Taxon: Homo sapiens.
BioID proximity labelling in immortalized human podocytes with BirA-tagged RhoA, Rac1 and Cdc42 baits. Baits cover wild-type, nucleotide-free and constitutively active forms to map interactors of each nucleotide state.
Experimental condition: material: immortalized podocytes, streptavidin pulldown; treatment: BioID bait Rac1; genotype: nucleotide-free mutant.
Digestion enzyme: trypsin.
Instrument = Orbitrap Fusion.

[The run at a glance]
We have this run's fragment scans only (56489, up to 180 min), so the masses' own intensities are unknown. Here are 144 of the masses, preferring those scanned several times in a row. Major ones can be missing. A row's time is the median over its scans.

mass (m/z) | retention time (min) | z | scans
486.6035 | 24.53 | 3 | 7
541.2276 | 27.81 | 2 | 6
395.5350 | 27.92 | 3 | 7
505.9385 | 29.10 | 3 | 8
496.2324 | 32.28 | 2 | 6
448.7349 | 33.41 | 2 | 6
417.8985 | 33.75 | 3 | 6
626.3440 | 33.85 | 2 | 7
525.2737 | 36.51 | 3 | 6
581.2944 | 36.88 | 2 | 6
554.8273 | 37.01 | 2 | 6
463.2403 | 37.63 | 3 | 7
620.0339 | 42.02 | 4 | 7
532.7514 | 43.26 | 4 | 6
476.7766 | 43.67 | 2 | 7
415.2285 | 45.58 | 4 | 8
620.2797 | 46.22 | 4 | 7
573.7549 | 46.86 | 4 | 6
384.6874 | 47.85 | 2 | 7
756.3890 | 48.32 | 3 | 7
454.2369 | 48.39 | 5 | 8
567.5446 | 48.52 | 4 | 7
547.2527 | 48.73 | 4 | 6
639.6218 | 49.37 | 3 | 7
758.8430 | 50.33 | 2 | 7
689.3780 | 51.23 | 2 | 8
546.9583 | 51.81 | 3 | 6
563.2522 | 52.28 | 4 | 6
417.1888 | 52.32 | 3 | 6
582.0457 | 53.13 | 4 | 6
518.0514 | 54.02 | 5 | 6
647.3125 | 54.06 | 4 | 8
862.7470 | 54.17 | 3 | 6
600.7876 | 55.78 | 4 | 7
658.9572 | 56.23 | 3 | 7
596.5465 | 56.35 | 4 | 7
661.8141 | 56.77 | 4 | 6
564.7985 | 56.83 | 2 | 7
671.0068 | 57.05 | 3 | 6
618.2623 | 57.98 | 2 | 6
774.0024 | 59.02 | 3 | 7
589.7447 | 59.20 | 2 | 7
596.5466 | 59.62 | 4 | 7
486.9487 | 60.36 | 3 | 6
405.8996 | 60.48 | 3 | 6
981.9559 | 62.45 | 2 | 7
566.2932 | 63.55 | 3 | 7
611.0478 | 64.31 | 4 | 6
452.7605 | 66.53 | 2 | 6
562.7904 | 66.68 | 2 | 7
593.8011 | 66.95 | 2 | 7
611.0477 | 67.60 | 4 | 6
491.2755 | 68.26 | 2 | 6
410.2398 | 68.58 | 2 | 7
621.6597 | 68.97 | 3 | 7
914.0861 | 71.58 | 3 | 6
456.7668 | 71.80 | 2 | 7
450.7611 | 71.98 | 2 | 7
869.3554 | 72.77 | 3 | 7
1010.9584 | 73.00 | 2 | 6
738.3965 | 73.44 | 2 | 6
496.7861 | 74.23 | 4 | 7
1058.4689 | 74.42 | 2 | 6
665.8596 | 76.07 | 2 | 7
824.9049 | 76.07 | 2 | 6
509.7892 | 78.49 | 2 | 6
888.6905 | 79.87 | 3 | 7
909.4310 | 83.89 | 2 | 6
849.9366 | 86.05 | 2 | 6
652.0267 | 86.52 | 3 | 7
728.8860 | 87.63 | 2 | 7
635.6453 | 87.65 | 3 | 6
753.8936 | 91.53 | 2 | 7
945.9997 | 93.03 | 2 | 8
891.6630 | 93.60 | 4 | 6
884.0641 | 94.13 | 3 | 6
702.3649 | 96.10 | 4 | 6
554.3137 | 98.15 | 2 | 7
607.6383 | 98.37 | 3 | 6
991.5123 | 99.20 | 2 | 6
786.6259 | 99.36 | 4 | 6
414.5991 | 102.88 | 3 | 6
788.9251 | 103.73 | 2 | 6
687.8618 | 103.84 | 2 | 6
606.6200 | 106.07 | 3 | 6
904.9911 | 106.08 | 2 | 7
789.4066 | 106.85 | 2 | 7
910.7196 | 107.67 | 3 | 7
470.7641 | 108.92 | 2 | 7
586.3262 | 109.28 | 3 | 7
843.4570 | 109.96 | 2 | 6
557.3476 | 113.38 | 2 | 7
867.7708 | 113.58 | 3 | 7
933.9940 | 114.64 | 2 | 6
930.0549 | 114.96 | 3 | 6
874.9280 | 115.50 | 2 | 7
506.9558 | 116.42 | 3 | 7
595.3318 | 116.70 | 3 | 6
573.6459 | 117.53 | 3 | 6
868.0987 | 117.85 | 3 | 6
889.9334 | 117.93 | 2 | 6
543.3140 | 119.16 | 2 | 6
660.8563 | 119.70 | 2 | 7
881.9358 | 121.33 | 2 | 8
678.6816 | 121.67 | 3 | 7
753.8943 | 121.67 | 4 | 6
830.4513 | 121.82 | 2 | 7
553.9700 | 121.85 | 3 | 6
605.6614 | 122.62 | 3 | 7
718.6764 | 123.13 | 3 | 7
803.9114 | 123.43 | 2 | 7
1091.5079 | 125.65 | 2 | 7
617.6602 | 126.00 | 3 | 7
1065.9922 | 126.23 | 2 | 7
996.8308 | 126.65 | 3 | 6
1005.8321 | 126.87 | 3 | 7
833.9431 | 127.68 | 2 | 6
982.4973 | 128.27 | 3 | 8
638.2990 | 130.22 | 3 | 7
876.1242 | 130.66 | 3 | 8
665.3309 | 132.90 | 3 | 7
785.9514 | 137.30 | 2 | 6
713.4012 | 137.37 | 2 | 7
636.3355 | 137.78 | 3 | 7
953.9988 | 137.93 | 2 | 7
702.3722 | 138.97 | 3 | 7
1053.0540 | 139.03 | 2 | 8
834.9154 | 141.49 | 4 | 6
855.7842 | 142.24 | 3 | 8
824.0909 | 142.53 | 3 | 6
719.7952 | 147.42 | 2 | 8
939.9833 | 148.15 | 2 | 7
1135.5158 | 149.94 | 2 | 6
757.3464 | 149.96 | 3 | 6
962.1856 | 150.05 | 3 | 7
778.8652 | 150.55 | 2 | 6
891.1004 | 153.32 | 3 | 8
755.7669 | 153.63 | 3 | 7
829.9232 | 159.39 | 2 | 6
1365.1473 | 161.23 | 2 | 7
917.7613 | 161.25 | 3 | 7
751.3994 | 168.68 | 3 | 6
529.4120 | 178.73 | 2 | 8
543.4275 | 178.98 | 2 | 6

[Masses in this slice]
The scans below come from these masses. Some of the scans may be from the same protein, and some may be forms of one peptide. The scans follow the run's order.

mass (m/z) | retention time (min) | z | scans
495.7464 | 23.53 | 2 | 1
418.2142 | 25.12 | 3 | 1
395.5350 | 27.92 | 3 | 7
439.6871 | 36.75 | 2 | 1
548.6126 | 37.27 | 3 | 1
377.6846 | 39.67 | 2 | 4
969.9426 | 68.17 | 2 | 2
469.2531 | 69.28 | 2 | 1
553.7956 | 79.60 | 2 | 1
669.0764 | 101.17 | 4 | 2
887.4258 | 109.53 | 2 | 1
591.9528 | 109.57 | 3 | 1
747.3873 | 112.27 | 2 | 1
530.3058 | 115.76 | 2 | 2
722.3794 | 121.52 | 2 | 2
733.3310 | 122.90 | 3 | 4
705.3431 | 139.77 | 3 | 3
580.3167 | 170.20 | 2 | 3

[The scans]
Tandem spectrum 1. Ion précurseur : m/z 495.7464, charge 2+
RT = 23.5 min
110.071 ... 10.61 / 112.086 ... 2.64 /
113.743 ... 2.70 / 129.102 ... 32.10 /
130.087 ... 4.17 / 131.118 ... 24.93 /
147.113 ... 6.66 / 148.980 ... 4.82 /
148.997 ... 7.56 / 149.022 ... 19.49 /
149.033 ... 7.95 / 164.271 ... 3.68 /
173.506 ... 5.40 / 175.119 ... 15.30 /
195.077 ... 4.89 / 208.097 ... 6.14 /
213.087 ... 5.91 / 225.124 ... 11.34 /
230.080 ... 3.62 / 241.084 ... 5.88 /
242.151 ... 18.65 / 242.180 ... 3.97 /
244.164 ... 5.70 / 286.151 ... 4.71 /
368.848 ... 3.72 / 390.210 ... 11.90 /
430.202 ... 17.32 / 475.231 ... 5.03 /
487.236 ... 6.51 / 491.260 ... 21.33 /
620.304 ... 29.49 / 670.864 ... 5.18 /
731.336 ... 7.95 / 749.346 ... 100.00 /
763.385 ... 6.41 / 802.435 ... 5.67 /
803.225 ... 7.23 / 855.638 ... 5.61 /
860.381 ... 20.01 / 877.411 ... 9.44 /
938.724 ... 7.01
Proposed sequence: LQEETSQR, 99%
Source protein: Pleckstrin homology-like domain family B member 2 (PHLDB2, Q86SQ0)
Peaks accounted for: 112.086 [R-NH3 immonium] | 175.119 [y1] | 225.124 [b2-NH3] | 242.151 [b2] | 286.151 [y2-NH3] | 390.210 [y3] | 430.202 [y7-H2O²⁺] | 487.236 [precursor-NH3²⁺] | 491.260 [y4] | 620.304 [y5] | 731.336 [y6-H2O] | 749.346 [y6] | 860.381 [y7-NH3] | 877.411 [y7]

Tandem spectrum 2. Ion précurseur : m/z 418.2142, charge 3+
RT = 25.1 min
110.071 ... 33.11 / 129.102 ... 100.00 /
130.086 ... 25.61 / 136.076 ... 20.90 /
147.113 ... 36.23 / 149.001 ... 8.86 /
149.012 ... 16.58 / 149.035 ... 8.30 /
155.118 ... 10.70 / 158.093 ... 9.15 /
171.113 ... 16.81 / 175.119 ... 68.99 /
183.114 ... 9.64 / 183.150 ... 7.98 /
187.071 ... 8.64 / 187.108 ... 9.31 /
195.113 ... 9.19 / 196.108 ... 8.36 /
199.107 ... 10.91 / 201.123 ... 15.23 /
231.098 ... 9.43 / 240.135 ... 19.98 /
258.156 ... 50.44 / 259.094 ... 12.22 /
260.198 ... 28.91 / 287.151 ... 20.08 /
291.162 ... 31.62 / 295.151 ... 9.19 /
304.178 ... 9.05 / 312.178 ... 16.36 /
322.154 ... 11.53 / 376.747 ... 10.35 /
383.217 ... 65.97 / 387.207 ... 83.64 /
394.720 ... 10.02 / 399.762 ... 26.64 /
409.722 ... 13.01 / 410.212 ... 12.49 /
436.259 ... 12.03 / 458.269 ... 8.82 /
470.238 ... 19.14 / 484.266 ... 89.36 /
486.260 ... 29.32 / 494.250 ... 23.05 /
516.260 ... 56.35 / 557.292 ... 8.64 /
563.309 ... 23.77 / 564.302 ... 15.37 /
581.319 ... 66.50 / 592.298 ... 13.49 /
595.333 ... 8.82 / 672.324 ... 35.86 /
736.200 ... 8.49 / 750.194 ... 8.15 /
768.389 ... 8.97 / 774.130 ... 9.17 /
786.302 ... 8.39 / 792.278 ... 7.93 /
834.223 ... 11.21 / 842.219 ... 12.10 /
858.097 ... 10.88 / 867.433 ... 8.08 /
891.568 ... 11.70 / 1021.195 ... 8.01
Proposed sequence: KEEVADPTAHR, 99%
Source protein: KN motif and ankyrin repeat domain-containing protein 2 (KANK2, Q63ZY3)
Peaks accounted for: 110.071 [H immonium] | 158.093 [y1-NH3] | 175.119 [y1] | 240.135 [b2-H2O] | 291.162 [y5²⁺] | 295.151 [y2-NH3] | 312.178 [y2] | 383.217 [y3] | 484.266 [y4] | 486.260 [b4] | 557.292 [b5] | 563.309 [y5-H2O] | 581.319 [y5] | 672.324 [b6]

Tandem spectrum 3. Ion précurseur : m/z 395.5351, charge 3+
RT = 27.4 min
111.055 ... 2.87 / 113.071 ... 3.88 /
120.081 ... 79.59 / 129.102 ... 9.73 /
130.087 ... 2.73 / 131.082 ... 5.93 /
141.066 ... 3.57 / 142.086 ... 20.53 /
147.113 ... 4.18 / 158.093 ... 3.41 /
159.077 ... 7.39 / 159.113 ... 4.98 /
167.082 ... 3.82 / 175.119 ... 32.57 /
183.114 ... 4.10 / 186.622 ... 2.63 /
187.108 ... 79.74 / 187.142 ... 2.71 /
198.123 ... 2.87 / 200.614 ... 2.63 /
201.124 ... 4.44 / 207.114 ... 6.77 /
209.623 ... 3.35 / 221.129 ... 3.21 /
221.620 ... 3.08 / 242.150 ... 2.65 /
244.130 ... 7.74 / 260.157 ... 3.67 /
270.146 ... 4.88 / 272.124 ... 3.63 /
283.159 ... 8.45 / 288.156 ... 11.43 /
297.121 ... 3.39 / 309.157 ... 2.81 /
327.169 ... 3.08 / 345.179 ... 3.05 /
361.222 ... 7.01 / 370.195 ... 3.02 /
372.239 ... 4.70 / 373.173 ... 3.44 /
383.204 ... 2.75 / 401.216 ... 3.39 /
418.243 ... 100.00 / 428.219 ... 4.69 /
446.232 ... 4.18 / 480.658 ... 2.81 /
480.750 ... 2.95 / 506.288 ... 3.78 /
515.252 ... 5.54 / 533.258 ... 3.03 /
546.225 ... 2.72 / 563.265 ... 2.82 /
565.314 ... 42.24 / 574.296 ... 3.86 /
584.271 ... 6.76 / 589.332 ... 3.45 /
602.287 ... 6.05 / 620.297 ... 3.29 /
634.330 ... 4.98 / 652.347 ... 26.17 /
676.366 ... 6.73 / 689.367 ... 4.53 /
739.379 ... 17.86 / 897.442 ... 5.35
Proposed sequence: VSTPGVQDPER, 85%
Source protein: WD repeat- and FYVE domain-containing protein 4 (WDFY4, Q6ZS81)
Peaks accounted for: 158.093 [y1-NH3] | 159.113 [a2] | 175.119 [y1] | 187.108 [b2] | 270.146 [b3-H2O] | 288.156 [b3] | 383.204 [y3-H2O] | 401.216 [y3] | 897.442 [y8]

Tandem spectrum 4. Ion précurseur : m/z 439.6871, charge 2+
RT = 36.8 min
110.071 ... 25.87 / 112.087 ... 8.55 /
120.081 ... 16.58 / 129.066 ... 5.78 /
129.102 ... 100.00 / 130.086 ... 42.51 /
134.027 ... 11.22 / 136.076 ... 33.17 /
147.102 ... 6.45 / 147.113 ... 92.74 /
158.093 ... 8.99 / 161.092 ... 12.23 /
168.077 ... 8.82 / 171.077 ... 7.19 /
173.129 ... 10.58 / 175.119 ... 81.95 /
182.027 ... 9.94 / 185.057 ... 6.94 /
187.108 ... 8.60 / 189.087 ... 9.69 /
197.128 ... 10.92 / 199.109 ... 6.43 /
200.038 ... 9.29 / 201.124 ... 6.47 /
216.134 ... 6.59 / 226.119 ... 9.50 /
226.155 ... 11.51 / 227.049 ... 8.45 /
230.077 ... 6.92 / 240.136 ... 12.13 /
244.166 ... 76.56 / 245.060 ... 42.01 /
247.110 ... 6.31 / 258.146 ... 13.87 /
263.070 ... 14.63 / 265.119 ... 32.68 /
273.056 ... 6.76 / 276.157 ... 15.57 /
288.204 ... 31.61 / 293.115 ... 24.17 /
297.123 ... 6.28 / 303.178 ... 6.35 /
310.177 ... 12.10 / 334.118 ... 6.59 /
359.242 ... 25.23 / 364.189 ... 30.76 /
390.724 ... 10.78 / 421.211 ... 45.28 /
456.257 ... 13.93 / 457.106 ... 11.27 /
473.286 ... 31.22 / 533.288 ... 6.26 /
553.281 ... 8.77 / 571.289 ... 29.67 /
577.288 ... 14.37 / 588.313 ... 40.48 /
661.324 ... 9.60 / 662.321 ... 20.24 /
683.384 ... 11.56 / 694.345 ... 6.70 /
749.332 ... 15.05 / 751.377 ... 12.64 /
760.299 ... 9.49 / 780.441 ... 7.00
Proposed sequence: EC[Carboxymethyl]DNALR, 99%
Source protein: Talin-1 (TLN1, Q9Y490) (or a close relative)
Peaks accounted for: 112.087 [R-NH3 immonium] | 158.093 [y1-NH3] | 175.119 [y1] | 263.070 [a2] | 273.056 [b2-H2O] | 288.204 [y2] | 359.242 [y3] | 456.257 [y4-NH3] | 473.286 [y4] | 571.289 [y5-NH3] | 588.313 [y5] | 749.332 [y6]

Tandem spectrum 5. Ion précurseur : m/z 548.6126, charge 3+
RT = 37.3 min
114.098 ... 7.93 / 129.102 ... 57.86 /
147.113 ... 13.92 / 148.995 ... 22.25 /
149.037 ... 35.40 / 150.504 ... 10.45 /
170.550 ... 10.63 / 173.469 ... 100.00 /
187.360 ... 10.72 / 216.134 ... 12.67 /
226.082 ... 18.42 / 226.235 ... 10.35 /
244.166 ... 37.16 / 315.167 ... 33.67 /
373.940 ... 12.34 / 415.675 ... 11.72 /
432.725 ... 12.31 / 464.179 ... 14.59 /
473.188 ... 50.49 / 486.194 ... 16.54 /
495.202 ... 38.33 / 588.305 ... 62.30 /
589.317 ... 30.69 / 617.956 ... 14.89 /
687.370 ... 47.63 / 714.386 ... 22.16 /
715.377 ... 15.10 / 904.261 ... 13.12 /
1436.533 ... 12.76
Proposed sequence: KSAVEAQNEVTENPK, 90%
Source protein: Leucine-rich repeat flightless-interacting protein 1 (LRRFIP1, Q32MZ4)
Peaks accounted for: 129.102 [y1-H2O] | 147.113 [y1] | 216.134 [b2] | 244.166 [y2] | 588.305 [y5] | 687.370 [y6] | 714.386 [b7]

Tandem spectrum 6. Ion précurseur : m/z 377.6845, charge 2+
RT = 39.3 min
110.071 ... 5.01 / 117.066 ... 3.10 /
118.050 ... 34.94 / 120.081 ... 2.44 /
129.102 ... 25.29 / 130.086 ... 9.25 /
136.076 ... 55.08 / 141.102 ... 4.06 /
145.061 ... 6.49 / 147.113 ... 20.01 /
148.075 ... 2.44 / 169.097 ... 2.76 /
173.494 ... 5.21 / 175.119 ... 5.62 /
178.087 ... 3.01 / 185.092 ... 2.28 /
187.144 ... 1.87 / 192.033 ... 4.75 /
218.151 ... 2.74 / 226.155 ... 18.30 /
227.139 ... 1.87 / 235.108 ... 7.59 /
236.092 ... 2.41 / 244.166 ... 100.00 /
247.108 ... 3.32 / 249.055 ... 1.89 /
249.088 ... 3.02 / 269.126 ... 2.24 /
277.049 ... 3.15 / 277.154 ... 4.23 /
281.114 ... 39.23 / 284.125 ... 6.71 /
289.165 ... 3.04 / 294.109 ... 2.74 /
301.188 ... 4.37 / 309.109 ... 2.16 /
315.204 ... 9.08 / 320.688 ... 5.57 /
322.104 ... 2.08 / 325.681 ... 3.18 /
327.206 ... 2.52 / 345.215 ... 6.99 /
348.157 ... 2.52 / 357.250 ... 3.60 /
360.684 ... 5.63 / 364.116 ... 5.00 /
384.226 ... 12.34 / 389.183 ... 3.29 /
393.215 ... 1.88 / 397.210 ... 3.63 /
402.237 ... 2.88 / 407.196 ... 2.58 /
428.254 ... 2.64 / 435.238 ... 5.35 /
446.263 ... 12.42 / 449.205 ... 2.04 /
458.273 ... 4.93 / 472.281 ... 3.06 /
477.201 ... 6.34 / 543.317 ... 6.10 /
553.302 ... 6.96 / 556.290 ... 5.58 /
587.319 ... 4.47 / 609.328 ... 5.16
Proposed sequence: none found

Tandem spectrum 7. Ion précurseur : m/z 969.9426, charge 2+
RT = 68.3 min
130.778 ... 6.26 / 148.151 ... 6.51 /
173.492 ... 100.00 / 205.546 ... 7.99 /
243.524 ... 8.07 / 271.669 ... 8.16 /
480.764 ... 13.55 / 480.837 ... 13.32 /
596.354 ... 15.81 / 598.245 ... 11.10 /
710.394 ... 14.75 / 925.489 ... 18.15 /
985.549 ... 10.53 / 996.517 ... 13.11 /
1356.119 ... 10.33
Proposed sequence: [Gln->pyro-Glu]-QAASQESEEAGGTGGPPAGVR, 90%
Source protein: KN motif and ankyrin repeat domain-containing protein 2 (KANK2, Q63ZY3)
Peaks accounted for: 596.354 [y6] | 598.245 [b6] | 710.394 [y8] | 925.489 [y11] | 996.517 [y12]

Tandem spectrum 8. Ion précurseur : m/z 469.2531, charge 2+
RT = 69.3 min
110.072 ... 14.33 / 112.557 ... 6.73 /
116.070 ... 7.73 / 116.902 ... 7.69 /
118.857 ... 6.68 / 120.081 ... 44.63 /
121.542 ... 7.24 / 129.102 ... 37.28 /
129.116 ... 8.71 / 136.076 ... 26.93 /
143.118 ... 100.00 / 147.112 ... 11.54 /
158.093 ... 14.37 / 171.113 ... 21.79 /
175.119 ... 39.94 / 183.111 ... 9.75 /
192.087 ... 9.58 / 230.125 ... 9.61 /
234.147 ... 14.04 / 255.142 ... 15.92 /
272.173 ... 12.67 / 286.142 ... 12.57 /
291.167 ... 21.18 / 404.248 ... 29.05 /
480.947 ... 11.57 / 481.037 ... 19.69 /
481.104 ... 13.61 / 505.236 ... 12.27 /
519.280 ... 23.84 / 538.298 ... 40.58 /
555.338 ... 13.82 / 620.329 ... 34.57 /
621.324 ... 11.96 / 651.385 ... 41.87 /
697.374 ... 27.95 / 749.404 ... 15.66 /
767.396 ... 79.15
Proposed sequence: AVFTDLGSK, 99%
Source protein: Dedicator of cytokinesis protein 1 (DOCK1, Q14185)
Peaks accounted for: 120.081 [F immonium] | 129.102 [y1-H2O] | 143.118 [a2] | 147.112 [y1] | 171.113 [b2] | 234.147 [y2] | 286.142 [int. DLG] | 291.167 [y3] | 404.248 [y4] | 519.280 [y5] | 620.329 [y6] | 767.396 [y7]

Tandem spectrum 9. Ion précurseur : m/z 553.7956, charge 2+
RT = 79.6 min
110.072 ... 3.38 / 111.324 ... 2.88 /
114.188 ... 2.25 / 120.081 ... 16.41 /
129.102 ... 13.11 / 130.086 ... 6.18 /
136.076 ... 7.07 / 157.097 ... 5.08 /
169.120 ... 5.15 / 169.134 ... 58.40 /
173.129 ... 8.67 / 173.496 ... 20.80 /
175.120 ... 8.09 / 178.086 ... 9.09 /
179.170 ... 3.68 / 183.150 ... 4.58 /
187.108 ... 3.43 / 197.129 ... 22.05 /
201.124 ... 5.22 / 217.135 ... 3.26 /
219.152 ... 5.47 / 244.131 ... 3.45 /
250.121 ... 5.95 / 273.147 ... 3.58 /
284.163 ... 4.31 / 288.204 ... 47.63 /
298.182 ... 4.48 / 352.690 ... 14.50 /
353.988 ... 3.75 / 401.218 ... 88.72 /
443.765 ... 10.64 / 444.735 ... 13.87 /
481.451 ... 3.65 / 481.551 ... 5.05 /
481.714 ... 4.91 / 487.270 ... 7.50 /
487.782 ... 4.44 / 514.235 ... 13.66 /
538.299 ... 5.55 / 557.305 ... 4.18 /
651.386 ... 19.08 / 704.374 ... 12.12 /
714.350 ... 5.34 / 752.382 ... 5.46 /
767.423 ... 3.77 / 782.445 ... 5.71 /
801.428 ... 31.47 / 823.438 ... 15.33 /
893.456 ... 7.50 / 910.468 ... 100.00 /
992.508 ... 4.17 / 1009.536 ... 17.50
Proposed sequence: PVSGDLSYLR, 99%
Source protein: Inner nuclear membrane protein Man1 (LEMD3, Q9Y2U8)
Peaks accounted for: 136.076 [Y immonium] | 169.134 [a2] | 173.129 [int. LS-CO] | 175.120 [y1] | 187.108 [int. VS] | 197.129 [b2] | 201.124 [int. LS] | 244.131 [int. VSG] | 284.163 [b3] | 288.204 [y2] | 538.299 [y4] | 651.386 [y5] | 823.438 [y7] | 893.456 [y8-NH3] | 910.468 [y8] | 992.508 [y9-NH3] | 1009.536 [y9]

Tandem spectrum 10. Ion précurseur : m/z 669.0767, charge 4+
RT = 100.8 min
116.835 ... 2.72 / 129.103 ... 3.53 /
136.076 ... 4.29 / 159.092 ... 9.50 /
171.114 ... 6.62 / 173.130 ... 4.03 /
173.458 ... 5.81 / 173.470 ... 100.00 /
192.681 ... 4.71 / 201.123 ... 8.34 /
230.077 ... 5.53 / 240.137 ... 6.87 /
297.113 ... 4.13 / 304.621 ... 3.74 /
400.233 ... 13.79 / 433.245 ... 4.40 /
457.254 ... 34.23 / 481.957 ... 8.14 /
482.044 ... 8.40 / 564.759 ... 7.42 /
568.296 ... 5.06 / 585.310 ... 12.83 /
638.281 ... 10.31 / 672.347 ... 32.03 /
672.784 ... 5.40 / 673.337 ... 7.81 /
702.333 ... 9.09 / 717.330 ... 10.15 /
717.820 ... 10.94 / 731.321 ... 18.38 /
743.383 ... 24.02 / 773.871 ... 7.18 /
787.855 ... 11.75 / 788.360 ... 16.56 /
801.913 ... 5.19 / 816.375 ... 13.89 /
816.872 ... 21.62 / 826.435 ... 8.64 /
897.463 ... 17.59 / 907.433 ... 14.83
Proposed sequence: NDPGHHIIEDM[Oxidation]WLGVTVASQGPAGR, 90%
Source protein: Integrin alpha-3 (ITGA3, P26006)
Peaks accounted for: 159.092 [W immonium] | 171.114 [int. LG] | 173.130 [int. VT-CO] | 201.123 [int. VT] | 230.077 [b2] | 400.233 [y4] | 457.254 [y5] | 564.759 [b10²⁺] | 568.296 [y6-NH3] | 585.310 [y6] | 638.281 [b11²⁺] | 672.347 [y7] | 731.321 [b12²⁺] | 743.383 [y8] | 787.855 [b13²⁺] | 788.360 [b13²⁺ M+1] | 816.375 [b14²⁺] | 816.872 [b14²⁺ M+1] | 907.433 [b16-H2O²⁺]

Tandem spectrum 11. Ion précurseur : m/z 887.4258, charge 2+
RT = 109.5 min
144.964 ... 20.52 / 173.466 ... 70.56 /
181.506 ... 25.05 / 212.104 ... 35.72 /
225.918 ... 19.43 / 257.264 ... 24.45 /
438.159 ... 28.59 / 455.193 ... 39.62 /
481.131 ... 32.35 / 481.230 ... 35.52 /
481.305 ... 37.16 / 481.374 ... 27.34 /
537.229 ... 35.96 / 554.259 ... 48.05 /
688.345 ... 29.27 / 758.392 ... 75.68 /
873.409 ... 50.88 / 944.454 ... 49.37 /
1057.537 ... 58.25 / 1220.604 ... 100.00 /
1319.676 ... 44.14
Proposed sequence: NPDQVYLADYGLSYR, 99%
Source protein: Serine/threonine-protein kinase VRK2 (VRK2, Q86Y07)
Peaks accounted for: 212.104 [b2] | 438.159 [b4-NH3] | 455.193 [b4] | 537.229 [b5-NH3] | 554.259 [b5] | 758.392 [y6] | 873.409 [y7] | 944.454 [y8] | 1057.537 [y9] | 1220.604 [y10] | 1319.676 [y11]

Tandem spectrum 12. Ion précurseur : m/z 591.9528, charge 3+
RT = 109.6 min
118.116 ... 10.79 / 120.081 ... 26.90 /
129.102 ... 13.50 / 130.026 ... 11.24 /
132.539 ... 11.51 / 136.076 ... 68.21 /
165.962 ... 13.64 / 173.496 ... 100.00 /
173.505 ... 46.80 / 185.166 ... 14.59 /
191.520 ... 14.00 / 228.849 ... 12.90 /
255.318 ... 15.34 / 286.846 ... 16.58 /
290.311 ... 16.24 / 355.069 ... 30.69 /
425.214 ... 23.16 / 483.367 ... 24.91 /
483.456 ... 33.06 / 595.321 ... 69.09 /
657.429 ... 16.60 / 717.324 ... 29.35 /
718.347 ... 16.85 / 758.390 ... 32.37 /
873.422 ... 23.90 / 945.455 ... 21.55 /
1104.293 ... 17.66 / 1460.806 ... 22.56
Proposed sequence: NPDQVYLADYGLSYR, 90%
Source protein: Serine/threonine-protein kinase VRK2 (VRK2, Q86Y07)
Peaks accounted for: 136.076 [Y immonium] | 425.214 [y3] | 595.321 [y5] | 717.324 [b6] | 758.390 [y6] | 873.422 [y7]

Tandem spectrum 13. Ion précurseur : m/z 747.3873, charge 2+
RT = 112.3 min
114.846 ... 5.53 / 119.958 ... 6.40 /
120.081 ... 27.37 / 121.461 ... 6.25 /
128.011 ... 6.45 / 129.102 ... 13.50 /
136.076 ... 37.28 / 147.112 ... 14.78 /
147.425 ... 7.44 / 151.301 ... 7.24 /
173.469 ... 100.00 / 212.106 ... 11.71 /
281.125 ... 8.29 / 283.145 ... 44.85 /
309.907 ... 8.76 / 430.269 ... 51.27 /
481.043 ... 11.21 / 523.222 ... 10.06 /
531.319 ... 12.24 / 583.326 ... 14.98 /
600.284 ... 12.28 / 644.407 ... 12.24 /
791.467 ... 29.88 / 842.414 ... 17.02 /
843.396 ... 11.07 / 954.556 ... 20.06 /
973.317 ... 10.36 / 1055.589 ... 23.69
Proposed sequence: YFQTYFLTPSVK, 99%
Source protein: Guanine nucleotide-binding protein-like 1 (GNL1, P36915)
Peaks accounted for: 120.081 [F immonium] | 129.102 [y1-H2O] | 136.076 [Y immonium] | 147.112 [y1] | 283.145 [a2] | 430.269 [y4] | 523.222 [b4-NH3] | 531.319 [y5] | 583.326 [y10-H2O²⁺] | 644.407 [y6] | 791.467 [y7] | 954.556 [y8] | 1055.589 [y9]

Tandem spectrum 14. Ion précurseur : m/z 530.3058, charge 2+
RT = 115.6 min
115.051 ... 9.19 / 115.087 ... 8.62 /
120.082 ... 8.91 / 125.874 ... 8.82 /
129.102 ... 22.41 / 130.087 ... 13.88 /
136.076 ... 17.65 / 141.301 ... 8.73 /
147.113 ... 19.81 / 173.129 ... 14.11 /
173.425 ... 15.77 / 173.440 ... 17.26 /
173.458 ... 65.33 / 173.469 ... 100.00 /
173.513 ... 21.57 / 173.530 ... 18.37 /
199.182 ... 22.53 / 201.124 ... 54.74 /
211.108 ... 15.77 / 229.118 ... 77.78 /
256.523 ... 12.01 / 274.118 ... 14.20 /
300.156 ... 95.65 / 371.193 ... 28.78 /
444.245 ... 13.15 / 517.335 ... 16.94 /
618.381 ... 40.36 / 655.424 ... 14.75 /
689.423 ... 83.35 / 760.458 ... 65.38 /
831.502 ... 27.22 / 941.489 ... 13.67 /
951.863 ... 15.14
Proposed sequence: [Formyl]-SIAAATSALVK, 85%; else S[Formyl]IAAATSALVK, 5%
Source protein: Talin-1 (TLN1, Q9Y490) (or a close relative)
Peaks accounted for (top candidate): 129.102 [y1-H2O] | 130.087 [y1-NH3] | 147.113 [y1] | 201.124 [a2] | 211.108 [b2-H2O] | 229.118 [b2] | 300.156 [b3] | 371.193 [b4] | 517.335 [y5] | 618.381 [y6] | 689.423 [y7] | 760.458 [y8] | 831.502 [y9]

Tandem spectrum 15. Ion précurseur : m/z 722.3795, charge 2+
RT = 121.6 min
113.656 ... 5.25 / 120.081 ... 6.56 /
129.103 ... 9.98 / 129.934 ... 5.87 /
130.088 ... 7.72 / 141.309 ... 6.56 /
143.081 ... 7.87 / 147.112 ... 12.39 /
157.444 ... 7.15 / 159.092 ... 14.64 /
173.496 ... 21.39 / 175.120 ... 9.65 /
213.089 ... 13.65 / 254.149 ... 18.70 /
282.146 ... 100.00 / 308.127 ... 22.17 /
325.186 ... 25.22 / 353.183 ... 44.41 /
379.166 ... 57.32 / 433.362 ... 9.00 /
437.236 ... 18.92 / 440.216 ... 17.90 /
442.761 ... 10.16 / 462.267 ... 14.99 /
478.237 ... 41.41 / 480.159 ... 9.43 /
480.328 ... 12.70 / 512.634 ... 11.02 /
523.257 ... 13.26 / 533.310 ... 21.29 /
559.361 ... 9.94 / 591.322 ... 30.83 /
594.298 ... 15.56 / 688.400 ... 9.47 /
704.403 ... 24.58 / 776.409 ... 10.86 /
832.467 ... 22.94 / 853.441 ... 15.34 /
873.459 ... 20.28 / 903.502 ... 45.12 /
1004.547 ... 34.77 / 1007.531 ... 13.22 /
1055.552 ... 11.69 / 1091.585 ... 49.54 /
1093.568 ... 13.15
Proposed sequence: [Gln->pyro-Glu]-QVAASTAQLLVAC[Carboxymethyl]K, 99%
Source protein: Talin-1 (TLN1, Q9Y490) (or a close relative)
Peaks accounted for: 129.103 [y1-H2O] | 130.088 [y1-NH3] | 143.081 [int. AA] | 147.112 [y1] | 254.149 [a3] | 282.146 [b3] | 308.127 [y2] | 325.186 [a4] | 353.183 [b4] | 379.166 [y3] | 440.216 [b5] | 478.237 [y4] | 523.257 [b6-H2O] | 591.322 [y5] | 594.298 [b7-H2O] | 704.403 [y6] | 832.467 [y7] | 853.441 [b9] | 903.502 [y8] | 1004.547 [y9] | 1091.585 [y10]

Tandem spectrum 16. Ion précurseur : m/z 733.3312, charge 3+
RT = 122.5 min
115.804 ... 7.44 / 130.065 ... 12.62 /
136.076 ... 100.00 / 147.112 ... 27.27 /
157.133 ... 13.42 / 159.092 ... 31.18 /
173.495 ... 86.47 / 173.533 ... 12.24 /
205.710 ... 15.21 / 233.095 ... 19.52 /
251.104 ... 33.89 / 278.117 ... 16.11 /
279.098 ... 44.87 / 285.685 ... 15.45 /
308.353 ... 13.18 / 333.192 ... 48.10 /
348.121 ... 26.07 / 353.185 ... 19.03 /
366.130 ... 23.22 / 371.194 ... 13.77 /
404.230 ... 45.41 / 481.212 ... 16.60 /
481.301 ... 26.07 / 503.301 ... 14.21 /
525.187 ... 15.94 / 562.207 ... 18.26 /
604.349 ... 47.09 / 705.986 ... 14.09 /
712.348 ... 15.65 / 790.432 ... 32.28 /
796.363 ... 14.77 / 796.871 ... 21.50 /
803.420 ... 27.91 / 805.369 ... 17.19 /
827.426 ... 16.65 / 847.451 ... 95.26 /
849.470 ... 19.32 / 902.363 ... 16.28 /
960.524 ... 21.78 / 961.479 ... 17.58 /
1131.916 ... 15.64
Proposed sequence: not identified

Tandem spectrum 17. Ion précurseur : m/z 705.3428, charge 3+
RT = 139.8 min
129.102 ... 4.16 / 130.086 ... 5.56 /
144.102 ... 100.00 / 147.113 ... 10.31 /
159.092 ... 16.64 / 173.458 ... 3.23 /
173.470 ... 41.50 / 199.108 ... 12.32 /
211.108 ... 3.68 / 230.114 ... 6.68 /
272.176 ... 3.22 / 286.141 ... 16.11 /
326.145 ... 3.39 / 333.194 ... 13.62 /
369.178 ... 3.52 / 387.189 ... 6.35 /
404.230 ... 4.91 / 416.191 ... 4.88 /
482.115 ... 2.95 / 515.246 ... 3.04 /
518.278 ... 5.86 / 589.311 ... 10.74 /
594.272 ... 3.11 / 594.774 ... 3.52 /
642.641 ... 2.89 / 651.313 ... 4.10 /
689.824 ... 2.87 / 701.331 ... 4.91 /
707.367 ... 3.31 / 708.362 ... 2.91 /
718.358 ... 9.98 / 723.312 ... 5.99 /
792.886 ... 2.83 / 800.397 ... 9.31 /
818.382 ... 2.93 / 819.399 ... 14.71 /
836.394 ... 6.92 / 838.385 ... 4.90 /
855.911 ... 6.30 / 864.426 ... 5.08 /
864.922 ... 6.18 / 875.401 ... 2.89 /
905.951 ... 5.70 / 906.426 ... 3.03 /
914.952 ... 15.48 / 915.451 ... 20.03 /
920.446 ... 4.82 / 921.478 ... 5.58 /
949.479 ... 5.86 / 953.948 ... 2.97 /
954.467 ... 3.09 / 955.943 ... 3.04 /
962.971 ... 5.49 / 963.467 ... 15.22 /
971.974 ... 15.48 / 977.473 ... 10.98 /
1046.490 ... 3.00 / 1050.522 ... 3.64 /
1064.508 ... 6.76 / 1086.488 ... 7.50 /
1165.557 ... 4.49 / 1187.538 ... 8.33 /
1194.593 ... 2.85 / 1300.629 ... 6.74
Proposed sequence: TGLFQTSK[Carboxymethyl]EDELSESKEK, 25%
Source protein: Synaptotagmin-like protein 2 (SYTL2, Q9HCH5), if the peptide is right
Peaks accounted for: 129.102 [y1-H2O] | 130.086 [y1-NH3] | 147.113 [y1] | 707.367 [y6] | 718.358 [b7-NH3] | 855.911 [b15²⁺] | 921.478 [b8] | 949.479 [y8] | 1046.490 [y9-H2O] | 1050.522 [b9] | 1064.508 [y9] | 1165.557 [b10]

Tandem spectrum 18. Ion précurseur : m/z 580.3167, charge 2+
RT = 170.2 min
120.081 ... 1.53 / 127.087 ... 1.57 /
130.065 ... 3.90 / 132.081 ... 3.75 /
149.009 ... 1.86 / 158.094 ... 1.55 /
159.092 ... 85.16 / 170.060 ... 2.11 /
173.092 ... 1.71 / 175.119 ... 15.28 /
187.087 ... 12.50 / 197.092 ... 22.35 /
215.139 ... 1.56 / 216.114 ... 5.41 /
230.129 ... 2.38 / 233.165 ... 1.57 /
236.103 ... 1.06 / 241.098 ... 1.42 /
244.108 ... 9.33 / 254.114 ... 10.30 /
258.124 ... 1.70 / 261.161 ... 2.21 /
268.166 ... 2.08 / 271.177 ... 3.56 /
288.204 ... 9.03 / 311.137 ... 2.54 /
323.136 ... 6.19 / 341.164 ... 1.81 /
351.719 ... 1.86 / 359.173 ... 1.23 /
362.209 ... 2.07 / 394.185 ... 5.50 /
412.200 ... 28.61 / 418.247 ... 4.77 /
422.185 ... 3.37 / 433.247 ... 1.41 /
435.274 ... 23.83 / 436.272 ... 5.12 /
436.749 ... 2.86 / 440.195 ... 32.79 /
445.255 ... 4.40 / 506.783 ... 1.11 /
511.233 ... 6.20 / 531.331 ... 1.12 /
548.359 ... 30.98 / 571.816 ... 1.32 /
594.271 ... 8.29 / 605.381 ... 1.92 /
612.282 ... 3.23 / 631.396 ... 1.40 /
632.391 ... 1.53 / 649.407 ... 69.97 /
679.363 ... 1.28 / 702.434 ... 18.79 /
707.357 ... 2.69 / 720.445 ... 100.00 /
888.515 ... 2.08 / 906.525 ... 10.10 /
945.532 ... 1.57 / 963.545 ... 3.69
Proposed sequence: VN[Ammonia-loss]GWATLFLR, 75%
Source protein: Integrin alpha-3 (ITGA3, P26006), if the peptide is right
Peaks accounted for: 120.081 [F immonium] | 158.094 [y1-NH3] | 159.092 [W immonium] | 173.092 [int. AT] | 175.119 [y1] | 197.092 [b2] | 215.139 [int. TL] | 216.114 [int. GW-CO] | 230.129 [int. WA-CO] | 233.165 [int. LF-CO] | 236.103 [b3-H2O] | 244.108 [int. GW] | 254.114 [b3] | 258.124 [int. WA] | 261.161 [int. LF] | 271.177 [y2-NH3] | 288.204 [y2] | 341.164 [int. WAT-H2O] | 351.719 [y6-H2O²⁺] | 359.173 [int. WAT] | 362.209 [int. TLF] | 412.200 [a4] | 418.247 [y3-NH3] | 422.185 [b4-H2O] | 433.247 [int. ATLF] | 435.274 [y3] | 440.195 [b4] | 445.255 [y7-NH3²⁺] | 511.233 [b5] | 531.331 [y4-NH3] | 548.359 [y4] | 594.271 [b6-H2O] | 612.282 [b6] | 631.396 [y5-H2O] | 649.407 [y5] | 702.434 [y6-H2O] | 707.357 [b7-H2O] | 720.445 [y6] | 888.515 [y7-H2O] | 906.525 [y7] | 945.532 [y8-H2O] | 963.545 [y8]

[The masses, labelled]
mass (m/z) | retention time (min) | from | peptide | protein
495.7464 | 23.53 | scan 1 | LQEETSQR | PHLDB2
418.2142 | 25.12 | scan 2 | KEEVADPTAHR | KANK2
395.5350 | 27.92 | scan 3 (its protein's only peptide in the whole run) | VSTPGVQDPER | WDFY4 (rests on one peptide)
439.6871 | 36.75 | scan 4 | EC[Carboxymethyl]DNALR | TLN1 (or a close relative)
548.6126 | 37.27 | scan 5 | KSAVEAQNEVTENPK | LRRFIP1
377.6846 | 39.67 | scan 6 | not assigned | -
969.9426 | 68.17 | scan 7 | [Gln->pyro-Glu]-QAASQESEEAGGTGGPPAGVR | KANK2
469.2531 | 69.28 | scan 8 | AVFTDLGSK | DOCK1
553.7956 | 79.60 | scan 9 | PVSGDLSYLR | LEMD3
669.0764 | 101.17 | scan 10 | NDPGHHIIEDM[Oxidation]WLGVTVASQGPAGR | ITGA3
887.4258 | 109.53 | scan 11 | NPDQVYLADYGLSYR | VRK2
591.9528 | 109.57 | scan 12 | NPDQVYLADYGLSYR | VRK2
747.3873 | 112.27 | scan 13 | YFQTYFLTPSVK | GNL1
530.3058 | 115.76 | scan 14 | [Formyl]-SIAAATSALVK (site uncertain) | TLN1 (or a close relative)
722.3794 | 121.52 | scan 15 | [Gln->pyro-Glu]-QVAASTAQLLVAC[Carboxymethyl]K | TLN1 (or a close relative)
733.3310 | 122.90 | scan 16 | not assigned | -
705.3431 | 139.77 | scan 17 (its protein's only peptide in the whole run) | TGLFQTSK[Carboxymethyl]EDELSESKEK (only a guess) | SYTL2, if the peptide is right (rests on one peptide)
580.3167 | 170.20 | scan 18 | VN[Ammonia-loss]GWATLFLR (uncertain) | ITGA3, if the peptide is right

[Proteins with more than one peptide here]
- Scans 2 and 7: 2 peptides of KN motif and ankyrin repeat domain-containing protein 2 (KANK2, Q63ZY3). These scans cover residues 460-480 and 486-496 of its 851 residues.
- Scans 4, 14 and 15: 3 peptides of Talin-1 (TLN1, Q9Y490). These scans cover residues 1362-1368, 2351-2361 and 2430-2443 of its 2541 residues. Each could also come from a close relative.